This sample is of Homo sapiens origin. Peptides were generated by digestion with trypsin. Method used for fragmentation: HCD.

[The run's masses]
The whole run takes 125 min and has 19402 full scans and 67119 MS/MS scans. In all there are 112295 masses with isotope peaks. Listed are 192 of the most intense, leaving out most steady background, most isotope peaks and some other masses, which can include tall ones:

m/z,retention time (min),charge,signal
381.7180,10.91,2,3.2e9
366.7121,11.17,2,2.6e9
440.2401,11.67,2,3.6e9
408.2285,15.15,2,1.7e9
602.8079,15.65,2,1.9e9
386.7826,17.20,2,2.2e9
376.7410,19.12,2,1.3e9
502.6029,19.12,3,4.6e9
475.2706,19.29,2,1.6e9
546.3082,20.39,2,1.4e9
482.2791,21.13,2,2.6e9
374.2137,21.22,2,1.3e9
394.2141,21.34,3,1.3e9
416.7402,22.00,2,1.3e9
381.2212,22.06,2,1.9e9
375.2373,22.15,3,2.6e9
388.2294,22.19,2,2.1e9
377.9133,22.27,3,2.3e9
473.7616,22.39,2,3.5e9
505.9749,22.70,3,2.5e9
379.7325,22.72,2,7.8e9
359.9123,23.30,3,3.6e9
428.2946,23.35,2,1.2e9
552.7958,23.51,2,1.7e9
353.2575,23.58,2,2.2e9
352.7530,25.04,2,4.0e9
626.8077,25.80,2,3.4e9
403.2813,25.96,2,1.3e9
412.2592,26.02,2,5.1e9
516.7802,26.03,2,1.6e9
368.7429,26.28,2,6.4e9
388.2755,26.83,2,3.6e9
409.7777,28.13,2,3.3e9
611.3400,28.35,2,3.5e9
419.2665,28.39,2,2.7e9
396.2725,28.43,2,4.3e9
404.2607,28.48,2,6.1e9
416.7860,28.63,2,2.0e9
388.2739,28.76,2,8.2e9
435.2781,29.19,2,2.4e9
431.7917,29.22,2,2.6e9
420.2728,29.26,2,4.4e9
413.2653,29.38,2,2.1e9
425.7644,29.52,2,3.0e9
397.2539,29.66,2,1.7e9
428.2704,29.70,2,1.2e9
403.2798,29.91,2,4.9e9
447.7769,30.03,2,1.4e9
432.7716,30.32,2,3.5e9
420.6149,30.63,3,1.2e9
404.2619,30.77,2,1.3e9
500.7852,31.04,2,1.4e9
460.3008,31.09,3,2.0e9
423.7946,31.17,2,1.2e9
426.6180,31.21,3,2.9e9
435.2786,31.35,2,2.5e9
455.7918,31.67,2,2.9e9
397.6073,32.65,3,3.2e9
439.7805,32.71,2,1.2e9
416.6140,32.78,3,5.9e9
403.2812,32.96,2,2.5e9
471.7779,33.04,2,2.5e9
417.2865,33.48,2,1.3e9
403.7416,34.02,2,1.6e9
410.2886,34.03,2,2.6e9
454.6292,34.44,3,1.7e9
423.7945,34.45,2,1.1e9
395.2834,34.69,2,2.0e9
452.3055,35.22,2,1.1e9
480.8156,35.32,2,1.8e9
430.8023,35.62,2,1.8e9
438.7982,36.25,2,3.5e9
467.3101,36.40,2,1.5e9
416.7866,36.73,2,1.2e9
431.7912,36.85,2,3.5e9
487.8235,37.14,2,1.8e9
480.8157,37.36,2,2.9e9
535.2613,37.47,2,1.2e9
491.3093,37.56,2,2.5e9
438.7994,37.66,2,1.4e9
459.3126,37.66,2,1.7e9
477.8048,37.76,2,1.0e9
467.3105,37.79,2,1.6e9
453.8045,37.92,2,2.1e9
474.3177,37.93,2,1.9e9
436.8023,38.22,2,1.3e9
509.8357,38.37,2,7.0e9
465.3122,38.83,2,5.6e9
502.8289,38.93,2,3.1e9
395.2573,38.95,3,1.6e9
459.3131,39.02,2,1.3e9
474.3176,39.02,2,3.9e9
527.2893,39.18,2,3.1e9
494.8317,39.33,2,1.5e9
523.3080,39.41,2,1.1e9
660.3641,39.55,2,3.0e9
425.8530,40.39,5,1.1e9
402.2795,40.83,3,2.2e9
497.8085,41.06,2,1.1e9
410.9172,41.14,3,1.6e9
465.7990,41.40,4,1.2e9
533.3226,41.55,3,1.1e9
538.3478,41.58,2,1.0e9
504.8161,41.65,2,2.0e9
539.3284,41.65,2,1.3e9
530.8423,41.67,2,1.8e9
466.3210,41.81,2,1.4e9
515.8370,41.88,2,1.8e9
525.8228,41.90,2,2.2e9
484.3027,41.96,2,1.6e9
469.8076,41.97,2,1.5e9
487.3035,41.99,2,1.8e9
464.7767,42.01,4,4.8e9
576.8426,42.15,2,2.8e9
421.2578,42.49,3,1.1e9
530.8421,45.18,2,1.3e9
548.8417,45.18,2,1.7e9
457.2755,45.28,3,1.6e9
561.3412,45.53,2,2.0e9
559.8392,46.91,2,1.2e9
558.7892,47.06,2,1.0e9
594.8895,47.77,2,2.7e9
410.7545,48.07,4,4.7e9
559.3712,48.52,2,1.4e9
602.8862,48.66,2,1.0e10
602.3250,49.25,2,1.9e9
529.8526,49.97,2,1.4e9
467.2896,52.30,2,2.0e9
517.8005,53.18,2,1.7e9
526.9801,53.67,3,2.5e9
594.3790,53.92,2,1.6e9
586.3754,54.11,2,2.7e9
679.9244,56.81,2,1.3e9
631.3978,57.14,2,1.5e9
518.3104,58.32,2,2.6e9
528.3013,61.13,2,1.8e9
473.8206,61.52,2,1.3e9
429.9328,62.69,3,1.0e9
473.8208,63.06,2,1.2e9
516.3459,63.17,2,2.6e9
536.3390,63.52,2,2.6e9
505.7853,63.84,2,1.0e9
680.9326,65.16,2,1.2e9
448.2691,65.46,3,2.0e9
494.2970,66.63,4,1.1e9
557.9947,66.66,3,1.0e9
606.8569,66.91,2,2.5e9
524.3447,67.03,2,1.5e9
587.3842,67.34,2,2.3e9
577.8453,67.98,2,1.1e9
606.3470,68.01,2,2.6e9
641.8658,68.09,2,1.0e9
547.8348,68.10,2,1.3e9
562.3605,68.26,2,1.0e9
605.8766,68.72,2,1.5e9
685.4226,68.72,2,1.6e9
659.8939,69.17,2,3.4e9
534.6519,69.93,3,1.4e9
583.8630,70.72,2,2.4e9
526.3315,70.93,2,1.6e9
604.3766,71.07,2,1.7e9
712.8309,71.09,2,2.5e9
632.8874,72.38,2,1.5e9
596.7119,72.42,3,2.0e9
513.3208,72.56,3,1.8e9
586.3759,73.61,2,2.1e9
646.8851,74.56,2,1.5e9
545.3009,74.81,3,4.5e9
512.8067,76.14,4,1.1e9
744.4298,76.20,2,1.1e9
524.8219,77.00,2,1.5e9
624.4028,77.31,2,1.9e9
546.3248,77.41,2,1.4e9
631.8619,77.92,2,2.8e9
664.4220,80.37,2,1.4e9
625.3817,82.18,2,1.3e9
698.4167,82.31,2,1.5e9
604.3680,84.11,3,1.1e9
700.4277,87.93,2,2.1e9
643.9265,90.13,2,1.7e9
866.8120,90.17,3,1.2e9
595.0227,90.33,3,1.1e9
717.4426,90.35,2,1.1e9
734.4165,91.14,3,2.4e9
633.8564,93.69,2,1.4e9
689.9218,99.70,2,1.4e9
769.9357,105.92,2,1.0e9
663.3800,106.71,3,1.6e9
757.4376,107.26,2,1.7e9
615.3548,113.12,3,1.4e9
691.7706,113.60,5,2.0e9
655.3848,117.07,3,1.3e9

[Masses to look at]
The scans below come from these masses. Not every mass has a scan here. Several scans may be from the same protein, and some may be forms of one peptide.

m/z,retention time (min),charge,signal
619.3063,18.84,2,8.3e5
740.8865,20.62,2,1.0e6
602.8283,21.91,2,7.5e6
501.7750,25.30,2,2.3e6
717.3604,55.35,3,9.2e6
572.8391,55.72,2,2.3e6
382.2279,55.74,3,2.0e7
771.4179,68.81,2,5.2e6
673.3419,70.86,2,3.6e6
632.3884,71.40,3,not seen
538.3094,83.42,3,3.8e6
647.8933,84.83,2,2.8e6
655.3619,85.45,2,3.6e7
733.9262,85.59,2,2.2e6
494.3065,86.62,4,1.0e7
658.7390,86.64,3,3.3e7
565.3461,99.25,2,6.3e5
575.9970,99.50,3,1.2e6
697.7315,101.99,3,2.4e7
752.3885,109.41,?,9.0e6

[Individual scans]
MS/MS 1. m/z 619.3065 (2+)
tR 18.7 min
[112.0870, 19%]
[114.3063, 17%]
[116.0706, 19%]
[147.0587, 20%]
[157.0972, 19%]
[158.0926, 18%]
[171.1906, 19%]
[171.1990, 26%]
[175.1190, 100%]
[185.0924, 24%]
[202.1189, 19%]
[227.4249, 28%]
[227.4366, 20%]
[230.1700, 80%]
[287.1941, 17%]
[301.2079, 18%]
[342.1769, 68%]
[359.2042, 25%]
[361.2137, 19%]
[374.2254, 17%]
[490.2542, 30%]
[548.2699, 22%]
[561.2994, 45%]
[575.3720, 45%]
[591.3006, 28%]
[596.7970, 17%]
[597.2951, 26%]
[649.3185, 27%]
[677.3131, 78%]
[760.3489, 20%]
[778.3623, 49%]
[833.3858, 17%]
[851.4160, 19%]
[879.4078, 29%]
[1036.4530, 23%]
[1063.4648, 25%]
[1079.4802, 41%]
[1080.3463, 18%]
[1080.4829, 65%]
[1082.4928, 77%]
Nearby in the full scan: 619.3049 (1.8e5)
Explained peaks: Imm-R-NH3 at 112.0870, y1-NH3 at 158.0926, y1 at 175.1190, cleaved tag at 230.1700, b1 at 287.1941, y3-NH3 at 342.1769, y3 at 359.2042, b2 at 374.2254, b3 at 548.2699, y5 at 561.2994, a4 at 649.3185, b4 at 677.3131, b5-H2O at 760.3489, b5 at 778.3623, a6 at 851.4160, b6 at 879.4078
Proposed peptide: [+229.1629]-GSC[+71.0371]ETTPSR [strong, 90%]
Source protein: RBPJ-interacting and tubulin-associated protein 1 (RITA1, Q96K30)

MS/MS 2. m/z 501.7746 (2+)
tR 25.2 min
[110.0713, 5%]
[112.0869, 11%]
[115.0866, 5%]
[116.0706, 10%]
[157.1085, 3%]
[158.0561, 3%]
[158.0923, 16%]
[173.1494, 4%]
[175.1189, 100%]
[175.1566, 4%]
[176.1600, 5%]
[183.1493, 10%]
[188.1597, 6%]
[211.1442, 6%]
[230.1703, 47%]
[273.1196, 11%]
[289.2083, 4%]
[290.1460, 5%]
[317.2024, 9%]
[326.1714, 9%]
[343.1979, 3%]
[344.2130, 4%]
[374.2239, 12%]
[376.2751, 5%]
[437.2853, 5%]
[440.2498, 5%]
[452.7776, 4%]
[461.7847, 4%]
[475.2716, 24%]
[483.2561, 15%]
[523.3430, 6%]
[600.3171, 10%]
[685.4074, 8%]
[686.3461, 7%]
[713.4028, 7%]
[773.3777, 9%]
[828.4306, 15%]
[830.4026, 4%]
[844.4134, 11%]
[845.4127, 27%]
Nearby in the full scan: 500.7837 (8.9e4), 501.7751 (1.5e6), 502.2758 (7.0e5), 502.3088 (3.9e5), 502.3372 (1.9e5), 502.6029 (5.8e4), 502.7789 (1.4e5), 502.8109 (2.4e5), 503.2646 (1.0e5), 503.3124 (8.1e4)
Explained peaks: Imm-R-NH3 at 112.0869, y1-H2O at 157.1085, y1-NH3 at 158.0923, y1 at 175.1189, internal PL-CO at 183.1493, internal PL at 211.1442, cleaved tag at 230.1703, y2-NH3 at 273.1196, a1 at 289.2083, y2 at 290.1460, b1 at 317.2024, internal PLD at 326.1714, b2 at 374.2239, a3 at 475.2716, y4-NH3 at 483.2561, b4 at 600.3171, a5 at 685.4074, y6 at 686.3461, b5 at 713.4028, b6 at 828.4306
Proposed peptide: [TMT6plex]-SGEPLDR [very strong, 98%]
Source protein: 5-taurinomethyluridine-[tRNA] synthase subunit GTPB3, mitochondrial (GTPBP3, Q969Y2)

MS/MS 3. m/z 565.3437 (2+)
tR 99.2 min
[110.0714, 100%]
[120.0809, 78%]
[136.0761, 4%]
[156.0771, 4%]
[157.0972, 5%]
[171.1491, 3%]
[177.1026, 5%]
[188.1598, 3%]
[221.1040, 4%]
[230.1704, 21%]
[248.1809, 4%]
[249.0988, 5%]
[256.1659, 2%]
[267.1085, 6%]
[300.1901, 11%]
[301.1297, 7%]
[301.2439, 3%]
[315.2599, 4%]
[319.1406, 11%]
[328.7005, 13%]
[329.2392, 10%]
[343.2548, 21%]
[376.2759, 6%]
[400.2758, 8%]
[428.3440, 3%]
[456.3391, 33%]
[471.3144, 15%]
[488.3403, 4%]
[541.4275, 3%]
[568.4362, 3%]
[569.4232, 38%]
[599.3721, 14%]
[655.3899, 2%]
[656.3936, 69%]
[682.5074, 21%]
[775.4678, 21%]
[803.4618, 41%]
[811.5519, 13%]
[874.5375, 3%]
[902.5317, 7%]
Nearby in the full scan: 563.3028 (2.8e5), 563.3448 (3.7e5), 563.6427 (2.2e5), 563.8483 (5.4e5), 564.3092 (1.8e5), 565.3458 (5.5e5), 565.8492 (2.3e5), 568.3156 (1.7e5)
Explained peaks: no assignments
Proposed peptide: unknown

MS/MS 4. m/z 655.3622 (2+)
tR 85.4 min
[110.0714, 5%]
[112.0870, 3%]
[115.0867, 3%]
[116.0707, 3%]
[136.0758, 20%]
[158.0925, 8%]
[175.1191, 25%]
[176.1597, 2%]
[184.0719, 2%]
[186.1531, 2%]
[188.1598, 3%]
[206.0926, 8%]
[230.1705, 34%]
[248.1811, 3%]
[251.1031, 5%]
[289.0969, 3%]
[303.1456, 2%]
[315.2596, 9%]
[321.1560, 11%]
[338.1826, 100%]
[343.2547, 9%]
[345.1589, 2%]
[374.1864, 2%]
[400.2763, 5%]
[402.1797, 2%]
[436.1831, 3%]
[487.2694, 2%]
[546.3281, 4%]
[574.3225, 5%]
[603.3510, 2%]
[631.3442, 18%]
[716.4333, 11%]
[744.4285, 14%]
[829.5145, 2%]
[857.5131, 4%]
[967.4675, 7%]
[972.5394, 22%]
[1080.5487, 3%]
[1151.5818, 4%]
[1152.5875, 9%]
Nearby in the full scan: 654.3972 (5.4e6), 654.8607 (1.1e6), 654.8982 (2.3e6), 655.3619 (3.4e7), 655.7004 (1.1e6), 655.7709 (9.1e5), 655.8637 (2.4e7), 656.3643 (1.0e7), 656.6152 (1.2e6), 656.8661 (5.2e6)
Explained peaks: Imm-R-NH3 at 112.0870, Imm-Y at 136.0758, y1-NH3 at 158.0925, y1 at 175.1191, cleaved tag at 230.1705, internal GC[+71.0371]G at 289.0969, a1 at 315.2596, y2-NH3 at 321.1560, y2 at 338.1826, b1 at 343.2547, internal C[+71.0371]GL at 345.1589, b2 at 400.2763, internal GC[+71.0371]GL at 402.1797, y3-NH3 at 436.1831, a3 at 546.3281, b3 at 574.3225, a4 at 603.3510, b4 at 631.3442, a5 at 716.4333, b5 at 744.4285, a6 at 829.5145, b6 at 857.5131, y8 at 967.4675, b7 at 972.5394
Proposed peptide: [+229.1629]-LGC[+71.0371]GLLDYR [strong, 90%]
Source protein: Presequence protease, mitochondrial (PITRM1, Q5JRX3)

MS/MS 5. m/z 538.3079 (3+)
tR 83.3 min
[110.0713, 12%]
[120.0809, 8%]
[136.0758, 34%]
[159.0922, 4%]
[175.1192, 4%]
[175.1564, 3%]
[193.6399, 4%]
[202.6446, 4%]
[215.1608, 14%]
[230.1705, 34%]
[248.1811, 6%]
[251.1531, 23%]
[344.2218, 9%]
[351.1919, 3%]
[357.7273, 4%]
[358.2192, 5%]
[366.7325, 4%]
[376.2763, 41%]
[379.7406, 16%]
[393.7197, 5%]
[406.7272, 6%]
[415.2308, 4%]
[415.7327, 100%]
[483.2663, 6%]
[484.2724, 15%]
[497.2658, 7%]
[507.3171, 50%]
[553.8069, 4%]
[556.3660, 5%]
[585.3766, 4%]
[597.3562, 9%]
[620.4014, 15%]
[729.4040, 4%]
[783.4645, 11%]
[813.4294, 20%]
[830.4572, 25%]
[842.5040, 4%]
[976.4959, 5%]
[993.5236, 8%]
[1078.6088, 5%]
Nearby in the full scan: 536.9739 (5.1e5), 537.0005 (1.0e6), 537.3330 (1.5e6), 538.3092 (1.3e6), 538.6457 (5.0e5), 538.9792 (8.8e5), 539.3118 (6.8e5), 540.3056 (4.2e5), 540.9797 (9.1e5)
Explained peaks: Imm-Y at 136.0758, b1++ at 193.6399, cleaved tag at 230.1705, b2++ at 251.1531, b4++ at 358.2192, y1 at 376.2763, b5-H2O++ at 406.7272, b5++ at 415.7327, b2-NH3 at 484.2724, b6++ at 497.2658, y2 at 507.3171, b7++ at 553.8069, b3-NH3 at 597.3562, y3 at 620.4014, y4 at 783.4645, b5-NH3 at 813.4294, b5 at 830.4572, b6-NH3 at 976.4959, b6 at 993.5236
Proposed peptide: [TMT6plex]-RDLTDYLMK[TMT6plex] [very strong, 99%]
Source protein: Actin, cytoplasmic 2 (ACTG1, P63261) (or a close relative)

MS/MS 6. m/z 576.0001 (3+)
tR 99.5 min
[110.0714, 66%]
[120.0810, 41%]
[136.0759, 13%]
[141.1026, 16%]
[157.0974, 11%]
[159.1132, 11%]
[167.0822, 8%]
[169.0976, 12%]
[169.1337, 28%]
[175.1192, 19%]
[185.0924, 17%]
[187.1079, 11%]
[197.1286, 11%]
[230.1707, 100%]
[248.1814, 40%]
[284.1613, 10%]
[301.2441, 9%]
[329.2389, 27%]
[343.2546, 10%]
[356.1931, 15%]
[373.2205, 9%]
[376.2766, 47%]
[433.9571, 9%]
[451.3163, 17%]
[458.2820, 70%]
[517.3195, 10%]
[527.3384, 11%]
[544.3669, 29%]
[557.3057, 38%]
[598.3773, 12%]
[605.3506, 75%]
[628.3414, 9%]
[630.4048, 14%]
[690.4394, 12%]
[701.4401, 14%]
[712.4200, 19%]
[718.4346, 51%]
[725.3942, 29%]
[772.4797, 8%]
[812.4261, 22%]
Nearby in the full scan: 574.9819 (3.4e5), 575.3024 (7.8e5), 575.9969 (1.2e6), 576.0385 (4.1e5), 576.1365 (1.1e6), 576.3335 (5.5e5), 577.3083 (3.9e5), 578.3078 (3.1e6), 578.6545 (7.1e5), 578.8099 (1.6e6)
Explained peaks: Imm-F at 120.0810, y1 at 175.1192, cleaved tag at 230.1707, internal PVS at 284.1613, b1 at 343.2546, y3-NH3 at 356.1931, y3 at 373.2205, b2 at 458.2820, y5 at 557.3057, b3 at 605.3506, y6 at 628.3414, a4 at 690.4394, b4 at 718.4346, y7 at 725.3942, y8 at 812.4261
Proposed peptide: [TMT6plex]-IDFIPVSPAPSPTR [strong, 90%]
Source protein: PPP2R1A-PPP2R2A-interacting phosphatase regulator 1 (PABIR1, Q96E09)

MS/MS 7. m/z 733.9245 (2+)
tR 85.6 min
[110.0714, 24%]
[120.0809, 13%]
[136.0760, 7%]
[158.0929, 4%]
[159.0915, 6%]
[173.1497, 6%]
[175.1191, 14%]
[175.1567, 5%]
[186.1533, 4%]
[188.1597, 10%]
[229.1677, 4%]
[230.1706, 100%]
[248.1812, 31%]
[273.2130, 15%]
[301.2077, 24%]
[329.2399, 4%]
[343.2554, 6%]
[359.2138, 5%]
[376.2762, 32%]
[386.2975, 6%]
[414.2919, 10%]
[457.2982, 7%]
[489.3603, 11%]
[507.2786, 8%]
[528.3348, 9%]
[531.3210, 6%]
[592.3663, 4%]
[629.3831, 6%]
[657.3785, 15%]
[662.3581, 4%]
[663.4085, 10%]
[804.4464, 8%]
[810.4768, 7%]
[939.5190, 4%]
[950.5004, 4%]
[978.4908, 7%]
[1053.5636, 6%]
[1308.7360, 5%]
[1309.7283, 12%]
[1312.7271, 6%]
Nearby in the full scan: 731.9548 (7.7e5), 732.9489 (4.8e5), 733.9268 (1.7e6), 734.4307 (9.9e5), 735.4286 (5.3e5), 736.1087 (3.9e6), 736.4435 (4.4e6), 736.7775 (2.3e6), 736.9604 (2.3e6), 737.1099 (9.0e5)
Explained peaks: Imm-F at 120.0809, cleaved tag at 230.1706, a1 at 273.2130, b1 at 301.2077, y1 at 376.2762, a2 at 386.2975, b2 at 414.2919, y2 at 489.3603, b3 at 528.3348, a4 at 629.3831, b4 at 657.3785, y3 at 663.4085, b5 at 804.4464, y4 at 810.4768, y5 at 939.5190, a6 at 950.5004, b6 at 978.4908, y6 at 1053.5636
Proposed peptide: [+229.1629]-AINEFC[+71.0371]LK[+229.1629] [strong, 90%]
Source protein: Proton-coupled zinc antiporter SLC30A9, mitochondrial (SLC30A9, Q6PML9)

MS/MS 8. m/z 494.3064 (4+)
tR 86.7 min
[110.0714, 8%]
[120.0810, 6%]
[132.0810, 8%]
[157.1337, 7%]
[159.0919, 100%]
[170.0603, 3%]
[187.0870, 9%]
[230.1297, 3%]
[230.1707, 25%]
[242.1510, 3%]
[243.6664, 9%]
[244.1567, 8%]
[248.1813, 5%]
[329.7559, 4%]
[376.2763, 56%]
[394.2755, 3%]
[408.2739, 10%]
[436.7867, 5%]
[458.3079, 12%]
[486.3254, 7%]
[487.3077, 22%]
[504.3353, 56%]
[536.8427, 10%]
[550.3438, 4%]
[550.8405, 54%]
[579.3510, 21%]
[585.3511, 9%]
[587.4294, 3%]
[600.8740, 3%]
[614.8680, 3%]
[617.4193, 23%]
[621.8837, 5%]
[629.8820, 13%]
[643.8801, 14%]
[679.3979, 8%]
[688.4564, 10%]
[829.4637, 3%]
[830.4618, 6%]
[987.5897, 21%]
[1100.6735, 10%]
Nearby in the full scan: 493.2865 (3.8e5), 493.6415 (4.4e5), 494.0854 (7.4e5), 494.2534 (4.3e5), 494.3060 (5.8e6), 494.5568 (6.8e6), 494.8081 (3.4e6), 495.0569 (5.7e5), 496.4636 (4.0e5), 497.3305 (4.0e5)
Explained peaks: Imm-W at 159.0919, cleaved tag at 230.1707, internal LQ at 242.1510, y2-NH3++ at 244.1567, y1 at 376.2763, b3++ at 408.2739, b4++ at 436.7867, y2-H2O at 486.3254, y2-NH3 at 487.3077, y2 at 504.3353, b6++ at 550.8405, b1 at 587.4294, y3 at 617.4193, b7++ at 643.8801, b8++ at 679.3979, y4 at 688.4564, b5 at 987.5897, b6 at 1100.6735
Proposed peptide: [TMT6plex]-K[TMT6plex]VEGDIWALQK[TMT6plex] [very strong, 99%]
Source protein: Large ribosomal subunit protein mL49 (MRPL49, Q13405)

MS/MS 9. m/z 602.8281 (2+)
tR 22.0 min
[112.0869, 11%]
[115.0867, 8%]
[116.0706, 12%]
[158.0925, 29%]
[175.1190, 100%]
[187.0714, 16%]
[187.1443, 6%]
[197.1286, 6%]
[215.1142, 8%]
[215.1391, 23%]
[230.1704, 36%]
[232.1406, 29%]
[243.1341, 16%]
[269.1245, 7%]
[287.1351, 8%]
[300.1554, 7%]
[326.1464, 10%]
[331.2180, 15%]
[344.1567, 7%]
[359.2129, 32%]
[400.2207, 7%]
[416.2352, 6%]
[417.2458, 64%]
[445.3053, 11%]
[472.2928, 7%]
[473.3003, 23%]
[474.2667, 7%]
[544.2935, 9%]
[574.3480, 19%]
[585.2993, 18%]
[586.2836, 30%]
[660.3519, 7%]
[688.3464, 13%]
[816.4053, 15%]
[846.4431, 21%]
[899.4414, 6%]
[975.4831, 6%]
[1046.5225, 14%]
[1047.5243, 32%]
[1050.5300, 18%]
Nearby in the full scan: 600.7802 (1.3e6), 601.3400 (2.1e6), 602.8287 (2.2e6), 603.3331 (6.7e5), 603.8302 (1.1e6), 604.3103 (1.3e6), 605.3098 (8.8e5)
Explained peaks: Imm-R-NH3 at 112.0869, y1-NH3 at 158.0925, y1 at 175.1190, cleaved tag at 230.1704, a1 at 331.2180, b1 at 359.2129, b2 at 416.2352, b3 at 544.2935, a5 at 660.3519, b5 at 688.3464, b6 at 816.4053, y8 at 846.4431, b7-H2O at 899.4414
Proposed peptide: [TMT6plex]-EGQGSQTLR [very strong, 99%]
Source protein: Proton-coupled zinc antiporter SLC30A9, mitochondrial (SLC30A9, Q6PML9)

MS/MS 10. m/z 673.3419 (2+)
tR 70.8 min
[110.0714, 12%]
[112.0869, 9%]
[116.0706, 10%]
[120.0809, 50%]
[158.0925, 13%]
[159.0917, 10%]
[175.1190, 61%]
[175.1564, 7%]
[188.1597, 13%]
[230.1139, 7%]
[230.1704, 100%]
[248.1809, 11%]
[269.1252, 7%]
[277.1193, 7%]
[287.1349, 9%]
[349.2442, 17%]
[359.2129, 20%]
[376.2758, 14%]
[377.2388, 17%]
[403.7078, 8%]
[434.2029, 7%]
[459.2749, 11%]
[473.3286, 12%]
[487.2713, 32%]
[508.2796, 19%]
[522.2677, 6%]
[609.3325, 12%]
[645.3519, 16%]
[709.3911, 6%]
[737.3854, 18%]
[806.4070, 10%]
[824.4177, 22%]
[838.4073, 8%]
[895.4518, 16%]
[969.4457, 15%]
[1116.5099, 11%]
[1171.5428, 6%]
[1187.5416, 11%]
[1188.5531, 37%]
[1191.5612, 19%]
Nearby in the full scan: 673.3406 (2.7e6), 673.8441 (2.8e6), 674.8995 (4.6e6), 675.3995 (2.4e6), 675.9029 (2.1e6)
Explained peaks: Imm-R-NH3 at 112.0869, Imm-F at 120.0809, y1-NH3 at 158.0925, y1 at 175.1190, internal TQ at 230.1139, cleaved tag at 230.1704, internal FE at 277.1193, y2-NH3 at 287.1349, a1 at 349.2442, b1 at 377.2388, y3-NH3 at 434.2029, b2 at 508.2796, y4 at 522.2677, b3 at 609.3325, a4 at 709.3911, b4 at 737.3854, b5-H2O at 806.4070, b5 at 824.4177, y7 at 838.4073, b6 at 895.4518, y8 at 969.4457
Proposed peptide: [TMT6plex]-FMTQSAFER [very strong, 99%]
Source protein: Protein TANC1 (TANC1, Q9C0D5)

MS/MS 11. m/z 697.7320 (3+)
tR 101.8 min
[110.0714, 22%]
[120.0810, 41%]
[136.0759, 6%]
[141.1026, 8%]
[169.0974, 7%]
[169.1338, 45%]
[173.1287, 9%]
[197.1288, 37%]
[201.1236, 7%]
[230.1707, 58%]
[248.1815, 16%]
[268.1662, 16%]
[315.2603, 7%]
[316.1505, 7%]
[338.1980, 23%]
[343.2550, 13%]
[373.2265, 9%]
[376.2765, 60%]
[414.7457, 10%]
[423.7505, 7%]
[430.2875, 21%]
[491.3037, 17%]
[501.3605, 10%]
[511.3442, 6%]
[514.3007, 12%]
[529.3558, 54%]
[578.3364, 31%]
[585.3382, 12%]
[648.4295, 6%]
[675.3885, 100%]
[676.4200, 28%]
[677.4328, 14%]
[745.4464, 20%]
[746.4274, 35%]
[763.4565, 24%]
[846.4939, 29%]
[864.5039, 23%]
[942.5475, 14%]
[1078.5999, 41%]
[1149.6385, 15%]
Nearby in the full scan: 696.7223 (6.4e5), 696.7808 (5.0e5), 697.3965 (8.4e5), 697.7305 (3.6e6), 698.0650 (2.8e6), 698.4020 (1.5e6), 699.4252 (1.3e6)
Explained peaks: Imm-F at 120.0810, internal AP-CO at 141.1026, internal AP at 169.0974, internal PV-CO at 169.1338, internal TV-CO at 173.1287, internal PV at 197.1288, internal TV at 201.1236, cleaved tag at 230.1707, internal APV at 268.1662, a1 at 315.2603, internal TVD at 316.1505, y4++ at 338.1980, b1 at 343.2550, y1 at 376.2765, b2 at 430.2875, y2 at 491.3037, a3 at 501.3605, b3-H2O at 511.3442, b3 at 529.3558, y3 at 578.3364, a4 at 648.4295, y4 at 675.3885, b4 at 676.4200, b5-H2O at 745.4464, y5 at 746.4274, b5 at 763.4565, b6-H2O at 846.4939, b6 at 864.5039, y7 at 942.5475, b8 at 1078.5999, b9 at 1149.6385
Proposed peptide: [TMT6plex]-LSVFSTVDAPVAPSDK[TMT6plex] [very strong, 99%]
Source protein: Presequence protease, mitochondrial (PITRM1, Q5JRX3)

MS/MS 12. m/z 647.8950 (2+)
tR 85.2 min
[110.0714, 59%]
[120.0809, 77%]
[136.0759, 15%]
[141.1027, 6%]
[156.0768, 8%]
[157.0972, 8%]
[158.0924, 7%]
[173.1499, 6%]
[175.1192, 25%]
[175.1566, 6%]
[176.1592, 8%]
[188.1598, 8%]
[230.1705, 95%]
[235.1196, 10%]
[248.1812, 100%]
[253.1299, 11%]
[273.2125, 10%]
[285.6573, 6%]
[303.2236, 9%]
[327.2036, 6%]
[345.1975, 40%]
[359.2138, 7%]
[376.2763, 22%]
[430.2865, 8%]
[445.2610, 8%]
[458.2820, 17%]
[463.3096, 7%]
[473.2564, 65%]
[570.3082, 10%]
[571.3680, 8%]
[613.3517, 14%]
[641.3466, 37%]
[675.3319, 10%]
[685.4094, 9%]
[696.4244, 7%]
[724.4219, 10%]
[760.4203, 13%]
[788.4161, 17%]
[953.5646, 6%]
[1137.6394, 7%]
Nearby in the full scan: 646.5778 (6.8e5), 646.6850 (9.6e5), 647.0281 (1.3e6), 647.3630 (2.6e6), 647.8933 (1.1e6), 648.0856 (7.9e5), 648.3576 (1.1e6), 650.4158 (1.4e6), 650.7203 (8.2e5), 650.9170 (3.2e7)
Explained peaks: Imm-F at 120.0809, cleaved tag at 230.1705, b1 at 345.1975, y1 at 376.2763, a2 at 430.2865, b2 at 458.2820, y2 at 463.3096, b3 at 571.3680, b4 at 685.4094, y4 at 724.4219
Proposed peptide: [TMT6plex]-DLINFSK[TMT6plex] [very strong, 99%]
Source protein: Son of sevenless homolog 2 (SOS2, Q07890)

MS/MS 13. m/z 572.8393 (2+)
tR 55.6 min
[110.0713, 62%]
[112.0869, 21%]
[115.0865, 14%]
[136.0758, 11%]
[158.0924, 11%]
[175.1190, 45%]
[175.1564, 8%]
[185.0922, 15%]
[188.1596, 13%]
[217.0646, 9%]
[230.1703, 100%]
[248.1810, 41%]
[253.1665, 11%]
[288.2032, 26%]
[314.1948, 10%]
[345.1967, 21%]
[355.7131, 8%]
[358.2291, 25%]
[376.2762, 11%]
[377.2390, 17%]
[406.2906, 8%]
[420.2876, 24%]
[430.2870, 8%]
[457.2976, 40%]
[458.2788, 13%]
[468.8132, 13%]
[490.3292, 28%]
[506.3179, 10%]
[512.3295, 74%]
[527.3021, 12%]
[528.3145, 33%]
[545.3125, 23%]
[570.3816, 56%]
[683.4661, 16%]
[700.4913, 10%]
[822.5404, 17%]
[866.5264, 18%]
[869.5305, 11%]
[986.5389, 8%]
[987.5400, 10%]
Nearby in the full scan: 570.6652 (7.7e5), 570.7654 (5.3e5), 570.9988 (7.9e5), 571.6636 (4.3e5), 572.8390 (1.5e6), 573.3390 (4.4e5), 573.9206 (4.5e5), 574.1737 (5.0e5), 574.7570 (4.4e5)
Explained peaks: Imm-H at 110.0713, Imm-R-NH3 at 112.0869, y1-NH3 at 158.0924, y1 at 175.1190, cleaved tag at 230.1703, y2 at 288.2032, b4-H2O++ at 355.7131, b1 at 377.2390, b2 at 490.3292
Proposed peptide: [TMT6plex]-FLHTEIR [strong, 95%]
Source protein: Presequence protease, mitochondrial (PITRM1, Q5JRX3)

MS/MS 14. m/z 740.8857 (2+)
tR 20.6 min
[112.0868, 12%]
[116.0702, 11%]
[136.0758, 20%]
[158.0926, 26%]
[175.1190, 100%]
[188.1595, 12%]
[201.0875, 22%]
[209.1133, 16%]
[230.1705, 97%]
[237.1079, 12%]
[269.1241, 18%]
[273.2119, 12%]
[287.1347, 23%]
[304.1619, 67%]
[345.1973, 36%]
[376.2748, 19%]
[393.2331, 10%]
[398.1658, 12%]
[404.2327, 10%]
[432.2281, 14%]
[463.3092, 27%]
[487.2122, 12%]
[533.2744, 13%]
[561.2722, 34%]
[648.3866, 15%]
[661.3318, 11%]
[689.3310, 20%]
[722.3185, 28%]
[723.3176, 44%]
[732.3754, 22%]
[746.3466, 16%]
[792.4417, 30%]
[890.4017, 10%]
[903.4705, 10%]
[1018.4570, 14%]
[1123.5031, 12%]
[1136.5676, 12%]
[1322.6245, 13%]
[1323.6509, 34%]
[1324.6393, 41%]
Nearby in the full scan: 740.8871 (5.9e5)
Explained peaks: cleaved tag at 230.1705, b1 at 345.1973, y1 at 376.2748, a2 at 404.2327, b2 at 432.2281, y2 at 463.3092, a3 at 533.2744, b3 at 561.2722, y4 at 648.3866, a4 at 661.3318, b4 at 689.3310, prec-NH3++ at 732.3754, b5 at 746.3466, y6 at 792.4417, b7 at 890.4017, y7-NH3 at 903.4705, b8 at 1018.4570, y9 at 1136.5676
Proposed peptide: [TMT6plex]-DSEQGSGQSK[TMT6plex] [very strong, 99%]
Source protein: Protein PRRC2B (PRRC2B, Q5JSZ5)

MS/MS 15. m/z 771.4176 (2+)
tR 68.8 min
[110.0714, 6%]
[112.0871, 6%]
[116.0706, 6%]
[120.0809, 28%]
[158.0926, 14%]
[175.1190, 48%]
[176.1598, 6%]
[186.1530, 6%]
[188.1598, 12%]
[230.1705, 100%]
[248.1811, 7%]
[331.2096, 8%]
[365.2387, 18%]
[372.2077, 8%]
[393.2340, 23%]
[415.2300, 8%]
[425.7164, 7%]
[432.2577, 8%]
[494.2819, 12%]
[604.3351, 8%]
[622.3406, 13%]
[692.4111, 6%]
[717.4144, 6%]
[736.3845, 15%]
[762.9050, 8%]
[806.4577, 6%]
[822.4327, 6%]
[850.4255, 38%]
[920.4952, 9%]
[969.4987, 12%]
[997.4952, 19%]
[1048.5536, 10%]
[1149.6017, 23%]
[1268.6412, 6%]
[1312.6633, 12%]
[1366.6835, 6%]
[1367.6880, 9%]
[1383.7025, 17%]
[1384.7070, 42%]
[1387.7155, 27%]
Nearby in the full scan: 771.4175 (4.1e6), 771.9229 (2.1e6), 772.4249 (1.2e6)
Explained peaks: Imm-R-NH3 at 112.0871, Imm-F at 120.0809, y1-NH3 at 158.0926, y1 at 175.1190, cleaved tag at 230.1705, y3 at 331.2096, a1 at 365.2387, b1 at 393.2340, y4-NH3 at 415.2300, y4 at 432.2577, b2 at 494.2819, b3-H2O at 604.3351, b3 at 622.3406, y6 at 692.4111, b4 at 736.3845, prec-NH3++ at 762.9050, y7 at 806.4577, a5 at 822.4327, b5 at 850.4255, y8 at 920.4952, a6 at 969.4987, b6 at 997.4952, y9 at 1048.5536, y10 at 1149.6017, b9 at 1268.6412
Proposed peptide: [TMT6plex]-YTQNNFITGVR [very strong, 99%]
Source protein: Proton-coupled zinc antiporter SLC30A9, mitochondrial (SLC30A9, Q6PML9)

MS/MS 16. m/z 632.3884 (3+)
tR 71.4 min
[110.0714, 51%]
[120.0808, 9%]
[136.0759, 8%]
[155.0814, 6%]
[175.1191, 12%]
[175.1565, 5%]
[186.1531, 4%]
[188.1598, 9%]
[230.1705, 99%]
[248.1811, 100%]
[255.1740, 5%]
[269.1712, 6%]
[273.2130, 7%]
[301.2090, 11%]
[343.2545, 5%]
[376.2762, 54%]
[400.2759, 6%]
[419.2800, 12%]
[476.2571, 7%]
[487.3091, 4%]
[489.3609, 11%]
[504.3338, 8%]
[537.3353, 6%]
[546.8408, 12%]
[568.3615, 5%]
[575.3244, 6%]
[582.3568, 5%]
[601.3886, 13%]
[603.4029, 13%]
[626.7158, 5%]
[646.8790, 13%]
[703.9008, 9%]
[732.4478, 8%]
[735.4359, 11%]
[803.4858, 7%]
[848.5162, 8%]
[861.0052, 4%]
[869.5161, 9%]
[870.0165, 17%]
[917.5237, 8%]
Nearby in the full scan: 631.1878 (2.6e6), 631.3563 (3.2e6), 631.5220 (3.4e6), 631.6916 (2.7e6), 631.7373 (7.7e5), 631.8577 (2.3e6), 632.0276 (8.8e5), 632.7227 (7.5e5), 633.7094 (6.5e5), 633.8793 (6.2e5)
Explained peaks: cleaved tag at 230.1705, b3-NH3++ at 269.1712, a1 at 273.2130, b1 at 301.2090, y1 at 376.2762, y2 at 489.3609, b3-NH3 at 537.3353, b8++ at 546.8408, b9++ at 582.3568, y3 at 603.4029, prec-NH3+++ at 626.7158, b10++ at 646.8790, b11++ at 703.9008, y4 at 732.4478, b5-NH3 at 735.4359, y5 at 803.4858, b6-NH3 at 848.5162, y6 at 917.5237
Proposed peptide: [TMT6plex]-APRPTIINAENLK[TMT6plex] [very strong, 99%]
Source protein: Protein PRRC2B (PRRC2B, Q5JSZ5)

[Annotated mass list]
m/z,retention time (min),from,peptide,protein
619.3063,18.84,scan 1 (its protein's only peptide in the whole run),[+229.1629]-GSC[+71.0371]ETTPSR,RITA1 (rests on one peptide)
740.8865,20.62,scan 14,[TMT6plex]-DSEQGSGQSK[TMT6plex],PRRC2B
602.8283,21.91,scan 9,[TMT6plex]-EGQGSQTLR,SLC30A9
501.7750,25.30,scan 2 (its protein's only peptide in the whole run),[TMT6plex]-SGEPLDR,GTPBP3 (rests on one peptide)
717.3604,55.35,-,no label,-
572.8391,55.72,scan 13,[TMT6plex]-FLHTEIR,PITRM1
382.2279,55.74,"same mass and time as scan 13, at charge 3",[TMT6plex]-FLHTEIR,PITRM1
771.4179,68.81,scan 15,[TMT6plex]-YTQNNFITGVR,SLC30A9
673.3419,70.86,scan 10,[TMT6plex]-FMTQSAFER,TANC1
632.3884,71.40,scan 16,[TMT6plex]-APRPTIINAENLK[TMT6plex],PRRC2B
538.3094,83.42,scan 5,[TMT6plex]-RDLTDYLMK[TMT6plex],ACTG1 (or a close relative)
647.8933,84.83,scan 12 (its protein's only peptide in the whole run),[TMT6plex]-DLINFSK[TMT6plex],SOS2 (rests on one peptide)
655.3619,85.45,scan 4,[+229.1629]-LGC[+71.0371]GLLDYR,PITRM1
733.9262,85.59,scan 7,[+229.1629]-AINEFC[+71.0371]LK[+229.1629],SLC30A9
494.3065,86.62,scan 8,[TMT6plex]-K[TMT6plex]VEGDIWALQK[TMT6plex],MRPL49
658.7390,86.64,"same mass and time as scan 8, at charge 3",[TMT6plex]-K[TMT6plex]VEGDIWALQK[TMT6plex],MRPL49
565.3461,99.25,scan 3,no label,-
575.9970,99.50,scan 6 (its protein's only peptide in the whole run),[TMT6plex]-IDFIPVSPAPSPTR,PABIR1 (rests on one peptide)
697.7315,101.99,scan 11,[TMT6plex]-LSVFSTVDAPVAPSDK[TMT6plex],PITRM1
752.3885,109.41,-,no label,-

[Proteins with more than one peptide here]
- Scans 4, 11 and 13: 3 peptides of Presequence protease, mitochondrial (PITRM1, Q5JRX3). These scans cover residues 625-633, 894-900 and 957-972 of its 1037 residues.
- Scans 7, 9 and 15: 3 peptides of Proton-coupled zinc antiporter SLC30A9, mitochondrial (SLC30A9, Q6PML9). These scans cover residues 74-82 and 125-143 of its 568 residues.
- Scans 14 and 16: 2 peptides of Protein PRRC2B (PRRC2B, Q5JSZ5). These scans cover residues 347-359 and 1726-1735 of its 2229 residues.